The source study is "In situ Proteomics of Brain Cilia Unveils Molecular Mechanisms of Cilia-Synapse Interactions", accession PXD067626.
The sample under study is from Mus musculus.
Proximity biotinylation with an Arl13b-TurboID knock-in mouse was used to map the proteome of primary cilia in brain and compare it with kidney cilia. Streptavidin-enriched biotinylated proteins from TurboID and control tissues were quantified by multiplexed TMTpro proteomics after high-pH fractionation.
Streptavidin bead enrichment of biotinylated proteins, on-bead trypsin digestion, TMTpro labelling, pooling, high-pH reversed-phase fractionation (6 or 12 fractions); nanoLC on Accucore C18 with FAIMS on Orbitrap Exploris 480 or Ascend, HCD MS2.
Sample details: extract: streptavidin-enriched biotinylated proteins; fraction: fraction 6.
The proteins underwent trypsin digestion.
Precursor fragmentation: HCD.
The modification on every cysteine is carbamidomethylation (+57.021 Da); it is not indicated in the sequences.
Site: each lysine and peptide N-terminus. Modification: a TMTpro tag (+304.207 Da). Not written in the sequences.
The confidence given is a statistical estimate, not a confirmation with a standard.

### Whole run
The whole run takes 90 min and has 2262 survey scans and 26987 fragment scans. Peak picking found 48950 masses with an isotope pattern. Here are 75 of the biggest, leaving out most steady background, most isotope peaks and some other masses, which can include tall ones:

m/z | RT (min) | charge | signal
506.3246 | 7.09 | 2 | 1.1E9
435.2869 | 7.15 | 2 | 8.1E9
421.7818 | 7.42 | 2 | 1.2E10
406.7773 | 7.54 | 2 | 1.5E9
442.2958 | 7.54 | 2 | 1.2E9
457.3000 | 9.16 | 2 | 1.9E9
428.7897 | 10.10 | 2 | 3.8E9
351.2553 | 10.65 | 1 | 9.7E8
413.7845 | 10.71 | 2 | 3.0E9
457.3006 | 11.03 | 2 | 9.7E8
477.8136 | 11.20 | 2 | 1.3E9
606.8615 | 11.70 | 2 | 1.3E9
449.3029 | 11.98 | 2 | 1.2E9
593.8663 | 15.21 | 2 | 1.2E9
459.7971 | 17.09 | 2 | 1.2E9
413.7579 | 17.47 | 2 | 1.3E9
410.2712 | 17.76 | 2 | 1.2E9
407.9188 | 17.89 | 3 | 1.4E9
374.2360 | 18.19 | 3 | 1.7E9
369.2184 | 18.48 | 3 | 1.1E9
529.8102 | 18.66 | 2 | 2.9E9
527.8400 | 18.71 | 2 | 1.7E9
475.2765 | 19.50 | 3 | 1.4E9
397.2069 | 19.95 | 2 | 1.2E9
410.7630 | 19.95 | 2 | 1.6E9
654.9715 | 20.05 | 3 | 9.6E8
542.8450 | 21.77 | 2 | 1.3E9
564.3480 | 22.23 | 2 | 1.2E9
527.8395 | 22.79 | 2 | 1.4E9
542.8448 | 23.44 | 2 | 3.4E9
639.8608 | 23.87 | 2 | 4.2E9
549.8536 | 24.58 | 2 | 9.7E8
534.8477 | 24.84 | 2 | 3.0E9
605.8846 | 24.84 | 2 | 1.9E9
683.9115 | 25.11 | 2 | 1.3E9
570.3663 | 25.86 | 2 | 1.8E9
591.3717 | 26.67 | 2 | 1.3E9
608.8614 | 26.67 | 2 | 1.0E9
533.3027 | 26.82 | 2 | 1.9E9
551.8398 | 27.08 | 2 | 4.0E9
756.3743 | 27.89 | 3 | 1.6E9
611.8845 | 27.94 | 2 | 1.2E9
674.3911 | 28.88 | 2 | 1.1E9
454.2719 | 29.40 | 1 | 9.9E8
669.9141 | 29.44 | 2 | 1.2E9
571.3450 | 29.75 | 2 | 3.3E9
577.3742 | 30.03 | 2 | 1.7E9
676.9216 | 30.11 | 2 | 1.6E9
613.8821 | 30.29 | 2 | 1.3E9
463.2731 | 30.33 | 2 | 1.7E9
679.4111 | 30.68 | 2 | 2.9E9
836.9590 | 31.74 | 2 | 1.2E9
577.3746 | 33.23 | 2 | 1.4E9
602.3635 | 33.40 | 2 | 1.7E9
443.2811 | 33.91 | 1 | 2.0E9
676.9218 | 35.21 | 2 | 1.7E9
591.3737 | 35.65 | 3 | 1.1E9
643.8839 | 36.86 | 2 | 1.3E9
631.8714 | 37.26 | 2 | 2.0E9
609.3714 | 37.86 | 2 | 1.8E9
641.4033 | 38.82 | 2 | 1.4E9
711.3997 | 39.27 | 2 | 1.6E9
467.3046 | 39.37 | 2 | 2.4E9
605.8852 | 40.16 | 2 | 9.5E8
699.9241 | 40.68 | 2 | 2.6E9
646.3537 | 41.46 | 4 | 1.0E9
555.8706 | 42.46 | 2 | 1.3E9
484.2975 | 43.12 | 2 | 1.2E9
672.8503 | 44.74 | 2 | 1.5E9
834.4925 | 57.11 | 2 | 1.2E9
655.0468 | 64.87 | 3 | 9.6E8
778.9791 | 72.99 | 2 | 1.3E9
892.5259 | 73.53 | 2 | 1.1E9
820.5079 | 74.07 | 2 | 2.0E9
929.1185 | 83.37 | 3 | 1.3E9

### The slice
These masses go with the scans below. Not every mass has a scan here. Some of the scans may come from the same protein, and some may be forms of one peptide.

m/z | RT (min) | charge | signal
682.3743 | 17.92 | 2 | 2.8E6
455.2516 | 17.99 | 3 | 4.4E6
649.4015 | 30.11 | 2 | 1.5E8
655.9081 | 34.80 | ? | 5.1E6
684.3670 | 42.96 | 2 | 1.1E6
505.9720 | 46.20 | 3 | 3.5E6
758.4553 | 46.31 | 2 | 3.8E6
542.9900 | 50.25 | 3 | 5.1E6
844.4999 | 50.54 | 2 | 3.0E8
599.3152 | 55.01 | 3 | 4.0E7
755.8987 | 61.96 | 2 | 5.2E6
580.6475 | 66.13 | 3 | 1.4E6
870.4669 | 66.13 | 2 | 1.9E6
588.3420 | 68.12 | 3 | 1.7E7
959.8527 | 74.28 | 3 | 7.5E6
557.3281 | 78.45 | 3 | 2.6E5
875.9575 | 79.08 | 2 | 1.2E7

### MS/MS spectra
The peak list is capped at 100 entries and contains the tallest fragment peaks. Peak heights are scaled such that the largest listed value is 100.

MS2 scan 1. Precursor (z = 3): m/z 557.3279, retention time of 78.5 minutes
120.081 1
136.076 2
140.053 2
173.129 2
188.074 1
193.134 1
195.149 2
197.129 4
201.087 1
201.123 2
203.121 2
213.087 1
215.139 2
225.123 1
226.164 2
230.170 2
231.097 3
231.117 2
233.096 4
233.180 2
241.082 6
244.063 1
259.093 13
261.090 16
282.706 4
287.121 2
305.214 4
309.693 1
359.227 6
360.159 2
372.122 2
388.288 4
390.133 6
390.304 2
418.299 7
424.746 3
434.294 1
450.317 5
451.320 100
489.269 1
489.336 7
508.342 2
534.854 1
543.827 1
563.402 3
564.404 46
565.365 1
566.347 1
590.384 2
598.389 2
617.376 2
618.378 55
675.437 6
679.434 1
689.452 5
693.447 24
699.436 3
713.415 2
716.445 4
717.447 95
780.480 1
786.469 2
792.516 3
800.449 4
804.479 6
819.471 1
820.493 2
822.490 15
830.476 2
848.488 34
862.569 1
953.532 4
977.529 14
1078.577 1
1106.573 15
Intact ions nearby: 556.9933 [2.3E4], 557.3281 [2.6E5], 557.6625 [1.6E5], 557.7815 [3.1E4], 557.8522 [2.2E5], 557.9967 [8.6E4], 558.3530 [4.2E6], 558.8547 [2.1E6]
Fragment annotation:
ion	m/z
int. AE	201.087
int. VM-CO	203.121
y1++	226.164
int. EE-CO	231.097
int. VM	231.117
int. ME-CO	233.096
int. EE-H2O	241.082
int. EE	259.093
int. ME	261.090
y2++	282.706
tag ion	305.214
int. EVM	360.159
int. MEE-H2O	372.122
int. MEE	390.133
a1	390.304
b1	418.299
y1-NH3	434.294
y1	451.320
b2	489.336
y2	564.404
a3	590.384
b3	618.378
y3-H2O	675.437
a4	689.452
y3	693.447
b4-H2O	699.436
b4	717.447
y4-H2O	804.479
a5	820.493
y4	822.490
b5-H2O	830.476
b5	848.488
y5	953.532
b6	977.529
a7	1078.577
b7	1106.573
Best match: IAEVMEELK, firm
Protein: Kinase non-catalytic C-lobe domain-containing protein 1 (Kndc1, Q0KK55)

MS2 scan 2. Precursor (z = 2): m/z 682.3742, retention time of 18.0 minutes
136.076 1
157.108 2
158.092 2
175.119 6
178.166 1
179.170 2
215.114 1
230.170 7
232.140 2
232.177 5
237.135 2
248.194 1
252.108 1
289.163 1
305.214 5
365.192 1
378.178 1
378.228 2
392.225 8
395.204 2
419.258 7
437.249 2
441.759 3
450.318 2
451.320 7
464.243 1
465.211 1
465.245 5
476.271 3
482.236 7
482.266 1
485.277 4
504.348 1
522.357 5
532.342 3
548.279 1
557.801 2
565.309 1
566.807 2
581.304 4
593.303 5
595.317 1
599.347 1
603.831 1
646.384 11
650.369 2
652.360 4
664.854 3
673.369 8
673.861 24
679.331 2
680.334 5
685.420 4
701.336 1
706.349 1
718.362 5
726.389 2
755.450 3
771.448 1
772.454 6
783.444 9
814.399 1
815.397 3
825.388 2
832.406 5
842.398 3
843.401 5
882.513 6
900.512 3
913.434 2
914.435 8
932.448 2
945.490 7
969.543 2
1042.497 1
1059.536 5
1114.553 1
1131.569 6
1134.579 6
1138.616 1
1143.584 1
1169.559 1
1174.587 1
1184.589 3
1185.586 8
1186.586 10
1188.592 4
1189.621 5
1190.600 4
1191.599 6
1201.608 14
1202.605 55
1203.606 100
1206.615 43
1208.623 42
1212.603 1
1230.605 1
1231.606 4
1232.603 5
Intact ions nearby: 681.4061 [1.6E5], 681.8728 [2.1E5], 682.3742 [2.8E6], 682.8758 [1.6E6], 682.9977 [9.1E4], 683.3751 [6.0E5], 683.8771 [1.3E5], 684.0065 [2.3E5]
Fragment annotation:
ion	m/z
immonium Y	136.076
y1-H2O	157.108
y1-NH3	158.092
y1	175.119
y2-NH3	215.114
y2	232.140
tag ion	305.214
int. LNH	365.192
y3-NH3	378.178
b4++	392.225
y3	395.204
b1	419.258
b5++	441.759
y8-H2O++	464.243
y4-NH3	465.211
b6-H2O++	476.271
y4	482.236
b6++	485.277
a2	504.348
b2	532.342
b7-H2O++	557.801
b7++	566.807
y5	581.304
b8++	595.317
b3	646.384
precursor-H2O++	673.369
precursor-NH3++	673.861
y6-NH3	701.336
y6	718.362
a4	755.450
b4	783.444
y7-H2O	814.399
y7	832.406
b5	882.513
y8	945.490
b6	969.543
b8	1189.621
Best match: NLNHVSYGR, firm
Protein: Glutamate dehydrogenase 1, mitochondrial (Glud1, P26443)

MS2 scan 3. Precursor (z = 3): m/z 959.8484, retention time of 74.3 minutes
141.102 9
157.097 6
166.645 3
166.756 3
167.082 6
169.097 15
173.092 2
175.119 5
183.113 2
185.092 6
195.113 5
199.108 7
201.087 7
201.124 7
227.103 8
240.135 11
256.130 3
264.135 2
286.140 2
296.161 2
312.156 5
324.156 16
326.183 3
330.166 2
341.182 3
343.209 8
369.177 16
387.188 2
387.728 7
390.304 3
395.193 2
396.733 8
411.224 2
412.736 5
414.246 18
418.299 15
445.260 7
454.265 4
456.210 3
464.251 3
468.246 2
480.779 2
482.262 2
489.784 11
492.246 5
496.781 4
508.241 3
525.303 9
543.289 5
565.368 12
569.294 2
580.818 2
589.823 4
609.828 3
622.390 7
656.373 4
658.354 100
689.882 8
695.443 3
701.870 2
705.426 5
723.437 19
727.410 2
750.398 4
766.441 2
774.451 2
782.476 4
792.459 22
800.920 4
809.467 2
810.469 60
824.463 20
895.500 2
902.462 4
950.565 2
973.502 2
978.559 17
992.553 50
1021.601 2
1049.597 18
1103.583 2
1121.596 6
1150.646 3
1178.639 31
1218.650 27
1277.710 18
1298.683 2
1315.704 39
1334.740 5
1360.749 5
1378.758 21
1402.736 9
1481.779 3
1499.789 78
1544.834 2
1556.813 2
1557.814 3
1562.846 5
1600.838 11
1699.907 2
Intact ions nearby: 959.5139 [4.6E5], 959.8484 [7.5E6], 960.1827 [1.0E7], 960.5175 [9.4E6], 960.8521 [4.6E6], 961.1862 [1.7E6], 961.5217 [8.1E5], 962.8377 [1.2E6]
Fragment annotation:
ion	m/z
int. PA-CO	141.102
int. SP-CO	157.097
int. SP-H2O	167.082
int. PA	169.097
int. AE-CO	173.092
y1	175.119
int. VT-H2O	183.113
int. SP	185.092
int. PP	195.113
int. TP	199.108
int. AE	201.087
int. VT	201.124
int. PE	227.103
int. PAA	240.135
int. SPA	256.130
int. TSP	286.140
int. EVT-H2O	312.156
int. PPE	324.156
y3-NH3	326.183
int. EVT	330.166
y3	343.209
int. PAAE	369.177
a1	390.304
int. PEPA	395.193
int. PALE	411.224
y8++	412.736
y4	414.246
b1	418.299
int. PAAEV	468.246
int. PALEA	482.262
int. PPEPA	492.246
y10++	496.781
int. PSPPE	508.241
y5	543.289
b2	565.368
int. PAAEVT	569.294
y12++	609.828
b3	622.390
y6	656.373
y13++	658.354
a4	695.443
y14++	701.870
b4-H2O	705.426
b4	723.437
y7	727.410
y15++	750.398
a5	782.476
b5-H2O	792.459
y16++	800.920
b5	810.469
y8	824.463
y9	895.500
a7	950.565
b7	978.559
y10	992.553
a8	1021.601
b8	1049.597
y11-H2O	1103.583
y11	1121.596
a9	1150.646
b9	1178.639
y12	1218.650
b10	1277.710
y13-NH3	1298.683
y13	1315.704
b11-H2O	1360.749
b11	1378.758
y14	1402.736
y15-H2O	1481.779
y15	1499.789
b13-H2O	1544.834
b13	1562.846
y16	1600.838
y17	1699.907
Best match: LFGTSPAAEVTPSPPEPAPALEAPAR, firm
Protein: Rab-like protein 6 (Rabl6, Q5U3K5)

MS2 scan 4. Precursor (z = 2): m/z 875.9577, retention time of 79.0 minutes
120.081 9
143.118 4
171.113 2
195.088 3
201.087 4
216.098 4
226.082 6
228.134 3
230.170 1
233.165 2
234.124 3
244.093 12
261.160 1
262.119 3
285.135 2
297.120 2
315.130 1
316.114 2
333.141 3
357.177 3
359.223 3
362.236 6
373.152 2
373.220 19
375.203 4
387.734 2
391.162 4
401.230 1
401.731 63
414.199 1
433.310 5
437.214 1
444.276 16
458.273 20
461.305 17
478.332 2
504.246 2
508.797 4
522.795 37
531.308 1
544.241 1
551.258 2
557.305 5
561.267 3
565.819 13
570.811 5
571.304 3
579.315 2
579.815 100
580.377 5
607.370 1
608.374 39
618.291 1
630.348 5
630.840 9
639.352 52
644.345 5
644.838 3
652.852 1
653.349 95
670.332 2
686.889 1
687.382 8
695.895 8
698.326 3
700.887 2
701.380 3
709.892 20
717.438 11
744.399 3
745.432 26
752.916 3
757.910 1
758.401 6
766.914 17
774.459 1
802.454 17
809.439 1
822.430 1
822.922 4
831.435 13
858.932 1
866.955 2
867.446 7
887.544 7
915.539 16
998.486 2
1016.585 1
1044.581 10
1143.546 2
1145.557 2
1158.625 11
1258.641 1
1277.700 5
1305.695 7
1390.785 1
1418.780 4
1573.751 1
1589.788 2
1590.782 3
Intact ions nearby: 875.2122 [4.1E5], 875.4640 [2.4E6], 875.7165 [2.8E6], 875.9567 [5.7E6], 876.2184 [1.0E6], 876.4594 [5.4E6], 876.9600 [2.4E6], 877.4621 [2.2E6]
Fragment annotation:
ion	m/z
immonium F	120.081
int. GI-CO	143.118
int. GI	171.113
int. HG	195.088
y2-H2O	201.087
int. EN-CO	216.098
int. EN-H2O	226.082
int. IN	228.134
int. FI-CO	233.165
int. NF-CO	234.124
int. EN	244.093
int. FI	261.160
int. NF	262.119
int. FH	285.135
y3-H2O	315.130
y3-NH3	316.114
y3	333.141
int. IEN	357.177
b1	362.236
int. ENF-H2O	373.152
int. NFI	375.203
int. ENF	391.162
int. GIEN	414.199
a2	433.310
int. HGIE	437.214
b6++	458.273
b2	461.305
int. IENF	504.246
b7++	522.795
b8-H2O++	570.811
b8-NH3++	571.304
b8++	579.815
a3	580.377
b3	608.374
b9-H2O++	644.345
b9-NH3++	644.838
b9++	653.349
b10-H2O++	700.887
b10-NH3++	701.380
b10++	709.892
a4	717.438
b4	745.432
b11-H2O++	757.910
b11-NH3++	758.401
b11++	766.914
a5	774.459
b5	802.454
b12-H2O++	822.430
b12-NH3++	822.922
b12++	831.435
precursor-H2O++	866.955
precursor-NH3++	867.446
a6	887.544
b6	915.539
a7	1016.585
b7	1044.581
y10	1143.546
b8	1158.625
a9	1277.700
b9	1305.695
a10	1390.785
b10	1418.780
Best match: GVFHGIENFINEA, firm
Protein: Glutamate dehydrogenase 1, mitochondrial (Glud1, P26443)

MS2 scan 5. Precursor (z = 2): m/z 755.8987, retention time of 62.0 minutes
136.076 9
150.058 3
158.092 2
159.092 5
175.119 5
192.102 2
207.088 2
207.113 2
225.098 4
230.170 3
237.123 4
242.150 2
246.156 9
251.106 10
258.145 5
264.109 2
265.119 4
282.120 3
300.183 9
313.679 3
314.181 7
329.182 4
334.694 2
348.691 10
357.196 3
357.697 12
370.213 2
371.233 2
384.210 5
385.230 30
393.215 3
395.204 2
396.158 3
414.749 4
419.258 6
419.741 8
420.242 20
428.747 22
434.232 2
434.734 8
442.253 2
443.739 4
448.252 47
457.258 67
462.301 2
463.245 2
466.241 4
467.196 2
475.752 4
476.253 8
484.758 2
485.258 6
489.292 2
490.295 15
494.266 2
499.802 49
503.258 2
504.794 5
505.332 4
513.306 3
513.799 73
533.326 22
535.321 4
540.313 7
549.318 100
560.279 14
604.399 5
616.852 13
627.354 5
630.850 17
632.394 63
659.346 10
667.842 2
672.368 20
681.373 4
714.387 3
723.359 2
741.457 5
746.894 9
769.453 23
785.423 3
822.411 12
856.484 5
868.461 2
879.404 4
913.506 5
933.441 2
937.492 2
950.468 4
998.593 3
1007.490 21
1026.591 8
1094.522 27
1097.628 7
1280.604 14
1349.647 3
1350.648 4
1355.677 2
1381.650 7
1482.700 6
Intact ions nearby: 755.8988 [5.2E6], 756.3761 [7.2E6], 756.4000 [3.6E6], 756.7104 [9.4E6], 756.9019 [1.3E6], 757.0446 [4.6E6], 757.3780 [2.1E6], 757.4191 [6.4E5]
Fragment annotation:
ion	m/z
immonium Y	136.076
y1	150.058
int. HS-H2O	207.088
int. HS	225.098
int. YT-CO	237.123
int. GLA	242.150
y2	251.106
int. SGL	258.145
int. HSG-H2O	264.109
int. YT	265.119
int. HSG	282.120
int. SGLA	329.182
int. HSGL	395.204
y3-H2O	396.158
b5-H2O++	419.741
b1	420.242
b5++	428.747
b6-H2O++	448.252
b6++	457.258
y4-H2O	467.196
b7-H2O++	504.794
a2	505.332
b7++	513.799
b2	533.326
b8-H2O++	540.313
b8++	549.318
a3	604.399
b9++	630.850
b3	632.394
b10-H2O++	672.368
b10++	681.373
a4	741.457
precursor-H2O++	746.894
b4	769.453
b5	856.484
y8	879.404
b6	913.506
a7	998.593
b7	1026.591
b8	1097.628
Best match: DIVHSGLAYTM, firm
Protein: Glutamate dehydrogenase 1, mitochondrial (Glud1, P26443)
Probably co-isolated: NAHSATTWSGQYVGGAEAR, charge 3, m/z 756.38; its peaks: y1 175.119, y2 246.156, b2 490.295, y5 503.258, y6 560.279, b3 627.354, y7 659.346, b4 714.387, b5 785.423, y8 822.411, y9 950.468, y10 1007.490, y11 1094.522, y12 1280.604, y13 1381.650, y14 1482.700

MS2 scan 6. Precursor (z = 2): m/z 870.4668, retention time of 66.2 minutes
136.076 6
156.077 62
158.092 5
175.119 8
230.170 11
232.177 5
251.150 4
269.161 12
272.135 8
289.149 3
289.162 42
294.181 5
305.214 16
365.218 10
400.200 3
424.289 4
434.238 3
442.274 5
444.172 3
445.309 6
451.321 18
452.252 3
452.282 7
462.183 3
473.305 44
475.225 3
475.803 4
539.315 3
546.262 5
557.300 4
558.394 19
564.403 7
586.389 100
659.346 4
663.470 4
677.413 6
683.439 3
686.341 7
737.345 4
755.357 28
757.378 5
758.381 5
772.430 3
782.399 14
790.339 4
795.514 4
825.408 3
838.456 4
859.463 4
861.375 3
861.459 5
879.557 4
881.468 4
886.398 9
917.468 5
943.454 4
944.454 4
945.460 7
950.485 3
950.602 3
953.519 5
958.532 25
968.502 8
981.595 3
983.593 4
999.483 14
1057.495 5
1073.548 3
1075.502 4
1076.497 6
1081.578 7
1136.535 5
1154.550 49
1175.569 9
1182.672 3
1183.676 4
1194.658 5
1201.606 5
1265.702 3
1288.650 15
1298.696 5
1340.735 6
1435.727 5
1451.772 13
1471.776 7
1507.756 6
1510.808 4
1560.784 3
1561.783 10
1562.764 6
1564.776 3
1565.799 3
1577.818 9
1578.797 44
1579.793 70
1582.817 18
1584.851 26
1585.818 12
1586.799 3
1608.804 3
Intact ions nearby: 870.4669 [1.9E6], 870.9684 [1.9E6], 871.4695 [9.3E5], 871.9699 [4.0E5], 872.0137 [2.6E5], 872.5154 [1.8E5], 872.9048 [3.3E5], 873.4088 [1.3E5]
Fragment annotation:
ion	m/z
y1-NH3	158.092
y1	175.119
y2-NH3	272.135
y2	289.162
tag ion	305.214
a1	424.289
b1	452.282
y4	475.225
b2	539.315
y5	546.262
y6	659.346
y7	772.430
b5	782.399
y8	859.463
precursor-H2O++	861.459
b6	881.468
b7-H2O	950.485
y9	958.532
b7	968.502
y10	1073.548
b8	1081.578
b9	1194.658
y12	1201.606
b10	1265.702
y13	1288.650
b12	1451.772
b13	1565.799
Best match: FSGADVSILAADNR, firm
Protein: Kinase non-catalytic C-lobe domain-containing protein 1 (Kndc1, Q0KK55)
Probably co-isolated: HDEAWMVLK, charge 2, m/z 868.99; its peaks: y1 451.321, b2 557.300, y2 564.403, y3 663.470, b3 686.341, b4 757.378, b5 943.454

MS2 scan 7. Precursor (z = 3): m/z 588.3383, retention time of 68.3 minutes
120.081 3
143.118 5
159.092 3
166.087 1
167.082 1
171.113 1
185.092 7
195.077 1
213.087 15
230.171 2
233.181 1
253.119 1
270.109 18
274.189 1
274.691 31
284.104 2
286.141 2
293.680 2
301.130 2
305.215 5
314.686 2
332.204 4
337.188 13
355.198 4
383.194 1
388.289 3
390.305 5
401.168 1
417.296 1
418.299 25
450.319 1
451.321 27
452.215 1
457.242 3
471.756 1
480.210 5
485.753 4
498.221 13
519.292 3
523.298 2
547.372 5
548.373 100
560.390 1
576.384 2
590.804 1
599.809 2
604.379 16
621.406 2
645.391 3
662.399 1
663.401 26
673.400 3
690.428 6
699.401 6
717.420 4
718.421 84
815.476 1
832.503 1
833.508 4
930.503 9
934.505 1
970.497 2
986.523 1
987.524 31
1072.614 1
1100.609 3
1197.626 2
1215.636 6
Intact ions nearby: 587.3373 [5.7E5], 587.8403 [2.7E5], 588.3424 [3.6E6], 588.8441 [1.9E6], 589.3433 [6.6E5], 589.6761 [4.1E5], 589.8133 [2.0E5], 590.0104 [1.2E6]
Fragment annotation:
ion	m/z
int. GI-CO	143.118
immonium W	159.092
int. GI	171.113
int. PD-CO	185.092
int. PD	213.087
int. PDG	270.109
y2++	274.691
int. DGI	286.141
int. WN	301.130
tag ion	305.215
y3++	332.204
int. PDGI	383.194
a1	390.305
int. DGID	401.168
b1	418.299
y1	451.321
int. PDGID	498.221
y7++	523.298
y2	548.373
a2	576.384
b2	604.379
y3-H2O	645.391
y3	663.401
a3	690.428
b3	718.421
b4	815.476
y5	833.508
b5	930.503
b6-NH3	970.497
b6	987.524
a7	1072.614
b7	1100.609
b8-H2O	1197.626
b8	1215.636
Best match: IWNPDGIDPK, firm
Protein: Glutamate dehydrogenase 1, mitochondrial (Glud1, P26443)

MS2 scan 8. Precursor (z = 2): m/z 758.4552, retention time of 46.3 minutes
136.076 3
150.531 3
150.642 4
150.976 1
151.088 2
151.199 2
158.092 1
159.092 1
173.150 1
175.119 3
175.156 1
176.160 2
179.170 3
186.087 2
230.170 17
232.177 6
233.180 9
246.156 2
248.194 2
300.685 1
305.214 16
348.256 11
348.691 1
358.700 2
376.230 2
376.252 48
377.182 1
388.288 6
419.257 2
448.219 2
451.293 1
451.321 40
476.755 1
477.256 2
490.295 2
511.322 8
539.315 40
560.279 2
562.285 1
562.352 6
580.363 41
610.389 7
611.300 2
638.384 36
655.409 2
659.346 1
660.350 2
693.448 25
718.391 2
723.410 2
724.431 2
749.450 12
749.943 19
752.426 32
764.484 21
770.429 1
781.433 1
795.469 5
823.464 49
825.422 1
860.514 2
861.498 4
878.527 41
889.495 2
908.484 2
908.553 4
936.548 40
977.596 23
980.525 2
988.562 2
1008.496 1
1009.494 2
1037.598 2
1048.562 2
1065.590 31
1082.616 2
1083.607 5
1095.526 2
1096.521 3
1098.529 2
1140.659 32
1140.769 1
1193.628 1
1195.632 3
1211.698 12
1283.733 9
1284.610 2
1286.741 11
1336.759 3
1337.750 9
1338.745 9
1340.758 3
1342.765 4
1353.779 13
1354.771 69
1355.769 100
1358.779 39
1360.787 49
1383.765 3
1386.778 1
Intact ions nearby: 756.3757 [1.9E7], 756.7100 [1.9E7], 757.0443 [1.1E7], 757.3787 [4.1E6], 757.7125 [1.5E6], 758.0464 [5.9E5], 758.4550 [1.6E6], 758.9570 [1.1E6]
Fragment annotation:
ion	m/z
immonium Y	136.076
int. NA-CO	158.092
int. NA	186.087
tag ion	305.214
a1	348.256
b1	376.252
int. YVN	377.182
int. YVNA	448.219
y1	451.321
a2	511.322
b2	539.315
y2-H2O	562.352
y2	580.363
a3	610.389
b3	638.384
y3	693.448
a4	724.431
precursor-H2O++	749.450
precursor-NH3++	749.943
b4	752.426
y4	764.484
a5	795.469
b5	823.464
y5-H2O	860.514
y5-NH3	861.498
y5	878.527
a6	908.553
b6	936.548
y6	977.596
a7	1037.598
b7-NH3	1048.562
b7	1065.590
y7	1140.659
Best match: AYVNAIEK, firm
Protein: Glutamate dehydrogenase 1, mitochondrial (Glud1, P26443)

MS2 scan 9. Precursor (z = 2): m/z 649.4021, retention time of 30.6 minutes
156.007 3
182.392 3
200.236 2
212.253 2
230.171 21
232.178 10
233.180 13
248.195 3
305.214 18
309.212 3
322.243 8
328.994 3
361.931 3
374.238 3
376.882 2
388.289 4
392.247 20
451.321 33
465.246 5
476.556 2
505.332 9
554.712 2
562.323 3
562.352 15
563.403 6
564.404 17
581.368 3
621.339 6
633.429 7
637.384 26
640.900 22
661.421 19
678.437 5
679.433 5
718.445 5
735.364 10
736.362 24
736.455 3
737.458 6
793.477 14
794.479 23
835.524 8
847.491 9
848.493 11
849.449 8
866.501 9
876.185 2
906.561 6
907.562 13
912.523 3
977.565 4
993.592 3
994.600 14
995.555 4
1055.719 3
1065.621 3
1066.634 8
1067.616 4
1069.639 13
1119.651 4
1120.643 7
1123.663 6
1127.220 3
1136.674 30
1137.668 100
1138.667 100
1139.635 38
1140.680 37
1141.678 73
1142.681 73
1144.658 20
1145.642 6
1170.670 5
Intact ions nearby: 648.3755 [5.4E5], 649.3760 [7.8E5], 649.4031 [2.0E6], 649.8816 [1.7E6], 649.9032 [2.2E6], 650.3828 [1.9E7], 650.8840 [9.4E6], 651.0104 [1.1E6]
Fragment annotation:
ion	m/z
tag ion	305.214
b1	392.247
y1	451.321
b2	505.332
b3	562.352
a4	633.429
y3	637.384
b4	661.421
b5	718.445
y4	736.455
y5	793.477
b6	847.491
y6	906.561
Best match: SLGVGEK, firm
Protein: 182 kDa tankyrase-1-binding protein (Tnks1bp1, P58871)

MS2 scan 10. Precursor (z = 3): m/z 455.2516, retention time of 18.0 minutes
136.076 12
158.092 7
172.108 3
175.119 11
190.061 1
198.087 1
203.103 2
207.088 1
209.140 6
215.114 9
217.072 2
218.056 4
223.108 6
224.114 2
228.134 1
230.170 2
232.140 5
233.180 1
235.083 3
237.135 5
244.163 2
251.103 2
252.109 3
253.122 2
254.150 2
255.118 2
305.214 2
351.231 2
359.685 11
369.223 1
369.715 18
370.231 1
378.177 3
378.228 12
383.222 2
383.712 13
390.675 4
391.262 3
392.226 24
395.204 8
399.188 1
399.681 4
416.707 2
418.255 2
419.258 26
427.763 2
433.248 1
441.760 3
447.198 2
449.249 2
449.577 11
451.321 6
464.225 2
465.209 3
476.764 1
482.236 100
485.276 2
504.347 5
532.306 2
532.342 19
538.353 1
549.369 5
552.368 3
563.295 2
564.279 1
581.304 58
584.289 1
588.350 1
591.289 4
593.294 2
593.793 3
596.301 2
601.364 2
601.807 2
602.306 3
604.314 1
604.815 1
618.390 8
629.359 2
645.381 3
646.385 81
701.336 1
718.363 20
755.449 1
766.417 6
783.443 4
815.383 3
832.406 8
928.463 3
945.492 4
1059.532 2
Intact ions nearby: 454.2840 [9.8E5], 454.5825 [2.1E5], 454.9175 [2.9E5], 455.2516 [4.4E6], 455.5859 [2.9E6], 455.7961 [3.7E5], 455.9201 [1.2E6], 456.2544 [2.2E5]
Same neutral mass as scan 2, in a different charge state and at about the same time. Shared peaks include scan 2's y1, y2, y3, y4, y5, y6, y7 and y8.
Fragment annotation:
ion	m/z
immonium Y	136.076
y1-NH3	158.092
y1	175.119
int. HV-CO	209.140
y2-NH3	215.114
int. SY-CO	223.108
int. NH-CO	224.114
int. LN	228.134
y2	232.140
int. HV	237.135
int. SY	251.103
int. NH	252.109
tag ion	305.214
y6++	359.685
y3-NH3	378.177
b4-H2O++	383.222
b4-NH3++	383.712
a1	391.262
b4++	392.226
y3	395.204
y7++	416.707
b1	419.258
b5-NH3++	433.248
b5++	441.760
precursor-H2O+++	449.249
precursor-NH3+++	449.577
y4-H2O	464.225
y4-NH3	465.209
b6-NH3++	476.764
y4	482.236
b6++	485.276
a2	504.347
b2	532.342
y5-H2O	563.295
y5-NH3	564.279
y5	581.304
a3	618.390
b3-NH3	629.359
b3	646.385
y6-NH3	701.336
y6	718.363
a4	755.449
b4-NH3	766.417
b4	783.443
y7-NH3	815.383
y7	832.406
y8-NH3	928.463
y8	945.492
Best match: NLNHVSYGR, firm
Protein: Glutamate dehydrogenase 1, mitochondrial (Glud1, P26443)

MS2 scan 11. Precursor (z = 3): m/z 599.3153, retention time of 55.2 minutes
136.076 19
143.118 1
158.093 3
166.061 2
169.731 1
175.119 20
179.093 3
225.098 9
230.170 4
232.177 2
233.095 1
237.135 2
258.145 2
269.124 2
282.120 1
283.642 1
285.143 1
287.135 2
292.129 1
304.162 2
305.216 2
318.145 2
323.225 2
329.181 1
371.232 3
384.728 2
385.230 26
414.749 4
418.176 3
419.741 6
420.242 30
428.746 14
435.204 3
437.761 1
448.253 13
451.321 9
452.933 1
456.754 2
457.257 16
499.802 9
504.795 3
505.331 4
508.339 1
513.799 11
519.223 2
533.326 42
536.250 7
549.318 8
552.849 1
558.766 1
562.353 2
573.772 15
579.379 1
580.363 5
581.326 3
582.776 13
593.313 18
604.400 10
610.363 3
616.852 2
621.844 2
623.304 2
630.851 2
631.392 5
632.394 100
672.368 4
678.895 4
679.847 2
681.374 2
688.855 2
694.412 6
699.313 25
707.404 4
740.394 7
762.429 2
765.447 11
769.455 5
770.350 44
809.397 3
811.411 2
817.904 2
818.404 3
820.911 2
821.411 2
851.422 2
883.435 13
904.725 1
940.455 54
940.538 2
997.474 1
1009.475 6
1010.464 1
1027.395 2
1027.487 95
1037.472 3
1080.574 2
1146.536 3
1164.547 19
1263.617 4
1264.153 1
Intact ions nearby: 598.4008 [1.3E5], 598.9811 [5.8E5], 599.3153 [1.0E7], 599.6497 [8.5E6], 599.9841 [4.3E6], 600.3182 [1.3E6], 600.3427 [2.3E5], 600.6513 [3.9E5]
Against scan 5, this peptide measures about 285.14 Da heavier. Recurring here: that scan's b3, b4, b5++, b6++, b7++, b8++, b9++ and b10++. Moved by the same mass: scan 5's y1 to 435.204 (y3 here), y2 to 536.250 (y4 here), y8 to 1164.547 (y10 here).
Fragment annotation:
ion	m/z
immonium Y	136.076
y1-NH3	158.093
y1	175.119
int. HS	225.098
int. TM	233.095
int. VH	237.135
int. SGL	258.145
int. HSG	282.120
y2-NH3	287.135
y2	304.162
tag ion	305.216
int. SGLA	329.181
b4++	385.230
y3-NH3	418.176
b5-H2O++	419.741
b1	420.242
b5++	428.746
y3	435.204
b6-H2O++	448.253
b6++	457.257
b7-H2O++	504.795
a2	505.331
b7++	513.799
y4-NH3	519.223
b2	533.326
y4	536.250
b8++	549.318
y10-H2O++	573.772
y10++	582.776
precursor-H2O+++	593.313
a3	604.400
b9-H2O++	621.844
y11-H2O++	623.304
b9++	630.851
b3	632.394
b10-H2O++	672.368
y12-H2O++	679.847
b10++	681.374
y12++	688.855
y5	699.313
b4	769.455
y6	770.350
b12++	811.411
y7	883.435
y8	940.455
y9-H2O	1009.475
y9-NH3	1010.464
y9	1027.487
y10-H2O	1146.536
y10	1164.547
y11	1263.617
Best match: DIVHSGLAYTMER, firm
Protein: Glutamate dehydrogenase 1, mitochondrial (Glud1, P26443)

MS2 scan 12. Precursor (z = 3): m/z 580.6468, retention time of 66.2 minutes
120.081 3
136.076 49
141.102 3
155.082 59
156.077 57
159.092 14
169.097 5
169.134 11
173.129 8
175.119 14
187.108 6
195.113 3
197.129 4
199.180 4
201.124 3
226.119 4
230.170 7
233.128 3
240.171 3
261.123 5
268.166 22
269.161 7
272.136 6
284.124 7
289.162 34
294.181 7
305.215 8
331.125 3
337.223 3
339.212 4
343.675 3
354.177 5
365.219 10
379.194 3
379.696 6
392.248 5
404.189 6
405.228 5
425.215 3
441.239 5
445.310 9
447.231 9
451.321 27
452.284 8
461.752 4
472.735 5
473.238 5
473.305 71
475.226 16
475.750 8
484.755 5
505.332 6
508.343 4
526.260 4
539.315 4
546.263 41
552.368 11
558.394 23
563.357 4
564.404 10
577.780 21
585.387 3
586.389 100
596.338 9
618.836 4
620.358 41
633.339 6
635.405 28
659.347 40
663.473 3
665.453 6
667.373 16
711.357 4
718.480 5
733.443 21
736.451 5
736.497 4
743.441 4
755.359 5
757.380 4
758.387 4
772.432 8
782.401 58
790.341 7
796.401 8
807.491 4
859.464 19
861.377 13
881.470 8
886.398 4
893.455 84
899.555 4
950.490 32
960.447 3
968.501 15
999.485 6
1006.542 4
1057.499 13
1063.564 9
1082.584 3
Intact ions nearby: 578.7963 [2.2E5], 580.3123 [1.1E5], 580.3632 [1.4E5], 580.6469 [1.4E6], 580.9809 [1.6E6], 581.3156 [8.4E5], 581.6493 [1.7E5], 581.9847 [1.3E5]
The same neutral mass as scan 6, at another charge and at about the same time. Recurring here: scan 6's b7, y1, y2, y4, y5, y6, y7 and y8.
Fragment annotation:
ion	m/z
immonium F	120.081
y1	175.119
y2-NH3	272.136
y2	289.162
tag ion	305.215
int. SGAD	331.125
y3	404.189
b1	452.284
y4	475.226
b2	539.315
y5	546.263
b3	596.338
y6	659.347
b4	667.373
y7	772.432
b5	782.401
y8	859.464
b6	881.470
b7-H2O	950.490
b7	968.501
Best match: FSGADVSILAADNR, firm
Protein: Kinase non-catalytic C-lobe domain-containing protein 1 (Kndc1, Q0KK55)

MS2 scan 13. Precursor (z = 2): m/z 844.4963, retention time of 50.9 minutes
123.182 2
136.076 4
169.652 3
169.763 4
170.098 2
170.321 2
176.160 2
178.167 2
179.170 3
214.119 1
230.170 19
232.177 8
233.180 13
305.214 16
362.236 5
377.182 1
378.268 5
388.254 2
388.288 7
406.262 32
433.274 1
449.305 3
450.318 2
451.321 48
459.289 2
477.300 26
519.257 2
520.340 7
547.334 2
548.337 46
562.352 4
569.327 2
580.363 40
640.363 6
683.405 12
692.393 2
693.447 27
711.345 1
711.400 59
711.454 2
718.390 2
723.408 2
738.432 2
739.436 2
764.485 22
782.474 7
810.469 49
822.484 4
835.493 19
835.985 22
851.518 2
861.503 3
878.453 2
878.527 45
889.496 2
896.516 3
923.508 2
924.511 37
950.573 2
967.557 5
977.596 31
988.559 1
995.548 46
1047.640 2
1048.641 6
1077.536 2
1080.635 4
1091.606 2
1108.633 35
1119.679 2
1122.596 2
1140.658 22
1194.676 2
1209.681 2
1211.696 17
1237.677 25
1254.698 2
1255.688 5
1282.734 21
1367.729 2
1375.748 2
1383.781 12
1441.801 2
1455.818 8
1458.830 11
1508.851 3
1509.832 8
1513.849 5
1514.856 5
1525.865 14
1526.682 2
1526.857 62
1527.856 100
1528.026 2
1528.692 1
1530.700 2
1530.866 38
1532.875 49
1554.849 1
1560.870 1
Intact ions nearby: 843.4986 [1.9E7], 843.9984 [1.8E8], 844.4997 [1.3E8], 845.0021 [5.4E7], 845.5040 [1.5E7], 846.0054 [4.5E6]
Against scan 8, the neutral mass is about 172.08 Da heavier. Recurring here: scan 8's y1, y2, y3, y4, y5, y6 and y7. Moved by the same mass: scan 8's b1 to 548.337 (b3 here), b2 to 711.400 (b4 here), b3 to 810.469 (b5 here), b4 to 924.511 (b6 here), b5 to 995.548 (b7 here).
Fragment annotation:
ion	m/z
immonium Y	136.076
int. VN	214.119
tag ion	305.214
int. YVN	377.182
a1	378.268
b1	406.262
a2	449.305
y1	451.321
b2-H2O	459.289
b2	477.300
a3	520.340
b3	548.337
y2-H2O	562.352
y2	580.363
a4	683.405
y3	693.447
b4	711.400
y4	764.485
a5	782.474
b5	810.469
precursor-H2O++	835.493
precursor-NH3++	835.985
y5-NH3	861.503
y5	878.527
a6	896.516
b6	924.511
a7	967.557
y6	977.596
b7	995.548
a8	1080.635
b8-NH3	1091.606
b8	1108.633
y7	1140.658
y8-NH3	1194.676
a9	1209.681
y8	1211.696
b9	1237.677
y9	1282.734
Best match: TAAYVNAIEK, firm
Protein: Glutamate dehydrogenase 1, mitochondrial (Glud1, P26443)

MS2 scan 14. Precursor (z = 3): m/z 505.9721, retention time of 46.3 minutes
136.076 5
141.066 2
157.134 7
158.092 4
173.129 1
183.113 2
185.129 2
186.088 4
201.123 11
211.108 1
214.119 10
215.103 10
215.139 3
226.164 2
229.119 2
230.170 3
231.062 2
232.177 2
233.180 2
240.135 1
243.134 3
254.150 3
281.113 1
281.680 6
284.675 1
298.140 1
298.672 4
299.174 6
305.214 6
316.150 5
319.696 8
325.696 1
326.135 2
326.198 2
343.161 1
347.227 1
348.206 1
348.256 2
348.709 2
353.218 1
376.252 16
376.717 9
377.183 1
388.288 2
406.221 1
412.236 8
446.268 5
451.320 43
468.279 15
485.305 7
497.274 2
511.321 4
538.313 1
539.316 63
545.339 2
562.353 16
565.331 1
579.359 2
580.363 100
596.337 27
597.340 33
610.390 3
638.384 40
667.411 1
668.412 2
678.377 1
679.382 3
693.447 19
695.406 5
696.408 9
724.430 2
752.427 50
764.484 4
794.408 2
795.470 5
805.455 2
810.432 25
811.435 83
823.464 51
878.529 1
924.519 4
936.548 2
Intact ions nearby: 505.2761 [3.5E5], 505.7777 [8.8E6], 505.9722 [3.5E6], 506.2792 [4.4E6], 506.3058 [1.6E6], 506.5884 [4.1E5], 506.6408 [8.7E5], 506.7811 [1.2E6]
The same neutral mass as scan 8, in a different charge state and at about the same time. Recurring here: scan 8's b4, b5, b6, y1, y2, y3, y4 and y5.
Fragment annotation:
ion	m/z
immonium Y	136.076
int. AI-CO	157.134
int. NA-CO	158.092
int. AI	185.129
int. NA	186.088
int. VN	214.119
int. IE-CO	215.139
y1++	226.164
int. IE	243.134
y2-H2O++	281.680
int. NAI	299.174
tag ion	305.214
y3++	347.227
a1	348.256
b1	376.252
int. YVN	377.183
y1	451.320
a2	511.321
b2	539.316
y2-H2O	562.353
y2	580.363
a3	610.390
b3	638.384
y3	693.447
a4	724.430
b4	752.427
y4	764.484
a5	795.470
b5-H2O	805.455
b5	823.464
y5	878.529
b6	936.548
Best match: AYVNAIEK, firm
Protein: Glutamate dehydrogenase 1, mitochondrial (Glud1, P26443)

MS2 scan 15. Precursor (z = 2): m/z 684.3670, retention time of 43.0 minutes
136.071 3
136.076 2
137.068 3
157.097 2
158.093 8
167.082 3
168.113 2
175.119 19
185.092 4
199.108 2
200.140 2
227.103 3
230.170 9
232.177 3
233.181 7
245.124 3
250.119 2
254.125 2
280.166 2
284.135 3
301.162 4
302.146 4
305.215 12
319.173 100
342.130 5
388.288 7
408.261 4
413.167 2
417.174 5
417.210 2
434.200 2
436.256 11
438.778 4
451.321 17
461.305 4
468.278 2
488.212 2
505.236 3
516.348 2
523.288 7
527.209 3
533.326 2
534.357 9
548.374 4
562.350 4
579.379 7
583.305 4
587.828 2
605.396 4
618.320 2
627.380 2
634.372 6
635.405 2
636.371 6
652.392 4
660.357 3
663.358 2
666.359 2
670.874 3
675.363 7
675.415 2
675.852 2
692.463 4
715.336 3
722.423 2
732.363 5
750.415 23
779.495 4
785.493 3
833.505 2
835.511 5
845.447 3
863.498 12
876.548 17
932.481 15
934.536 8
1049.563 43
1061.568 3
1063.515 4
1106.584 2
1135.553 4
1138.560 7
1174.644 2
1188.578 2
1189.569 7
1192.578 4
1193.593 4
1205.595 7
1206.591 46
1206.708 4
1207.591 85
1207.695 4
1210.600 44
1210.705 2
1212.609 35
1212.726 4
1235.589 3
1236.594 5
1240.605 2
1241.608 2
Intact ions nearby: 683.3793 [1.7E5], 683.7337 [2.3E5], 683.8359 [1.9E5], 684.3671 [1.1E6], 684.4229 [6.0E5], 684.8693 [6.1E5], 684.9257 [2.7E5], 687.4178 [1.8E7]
Fragment annotation:
ion	m/z
y1-NH3	158.093
y1	175.119
y2-NH3	245.124
y3-H2O	301.162
y3-NH3	302.146
tag ion	305.215
y3	319.173
a1	408.261
y4-NH3	417.174
y4	434.200
b1	436.256
y5-NH3	488.212
y5	505.236
b2	523.288
y6	618.320
b3	636.371
precursor-H2O++	675.363
precursor-NH3++	675.852
y7-NH3	715.336
a4	722.423
y7	732.363
b4	750.415
y8	845.447
b5	863.498
y9	932.481
b6	934.536
b7	1049.563
b8	1106.584
Best match: MSLNIADGSR, firm
Protein: E3 ubiquitin-protein ligase AMFR (Amfr, Q9R049)

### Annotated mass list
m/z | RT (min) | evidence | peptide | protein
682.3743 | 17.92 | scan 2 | NLNHVSYGR | Glud1
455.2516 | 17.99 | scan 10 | NLNHVSYGR | Glud1
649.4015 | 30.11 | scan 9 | SLGVGEK | Tnks1bp1
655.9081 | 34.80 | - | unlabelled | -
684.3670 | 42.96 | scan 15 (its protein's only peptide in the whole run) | MSLNIADGSR | Amfr (rests on one peptide)
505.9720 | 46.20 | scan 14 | AYVNAIEK | Glud1
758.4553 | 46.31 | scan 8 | AYVNAIEK | Glud1
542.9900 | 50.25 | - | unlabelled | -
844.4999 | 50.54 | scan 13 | TAAYVNAIEK | Glud1
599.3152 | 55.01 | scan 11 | DIVHSGLAYTMER | Glud1
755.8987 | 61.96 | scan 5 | DIVHSGLAYTM | Glud1
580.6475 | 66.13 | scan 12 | FSGADVSILAADNR | Kndc1
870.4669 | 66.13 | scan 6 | FSGADVSILAADNR | Kndc1
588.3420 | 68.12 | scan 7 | IWNPDGIDPK | Glud1
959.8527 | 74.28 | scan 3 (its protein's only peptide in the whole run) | LFGTSPAAEVTPSPPEPAPALEAPAR | Rabl6 (rests on one peptide)
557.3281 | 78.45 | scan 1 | IAEVMEELK | Kndc1
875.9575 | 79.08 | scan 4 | GVFHGIENFINEA | Glud1

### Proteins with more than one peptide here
- Scans 1, 6 and 12: 2 peptides of Kinase non-catalytic C-lobe domain-containing protein 1 (Kndc1, Q0KK55). These scans cover residues 1602-1610 and 1702-1715 of its 1742 residues.
- Scans 2, 4, 5, 7, 8, 10, 11, 13 and 14: 7 peptides of Glutamate dehydrogenase 1, mitochondrial (Glud1, P26443). These scans cover residues 275-287, 337-346, 445-453, 504-516 and 536-545 of its 558 residues.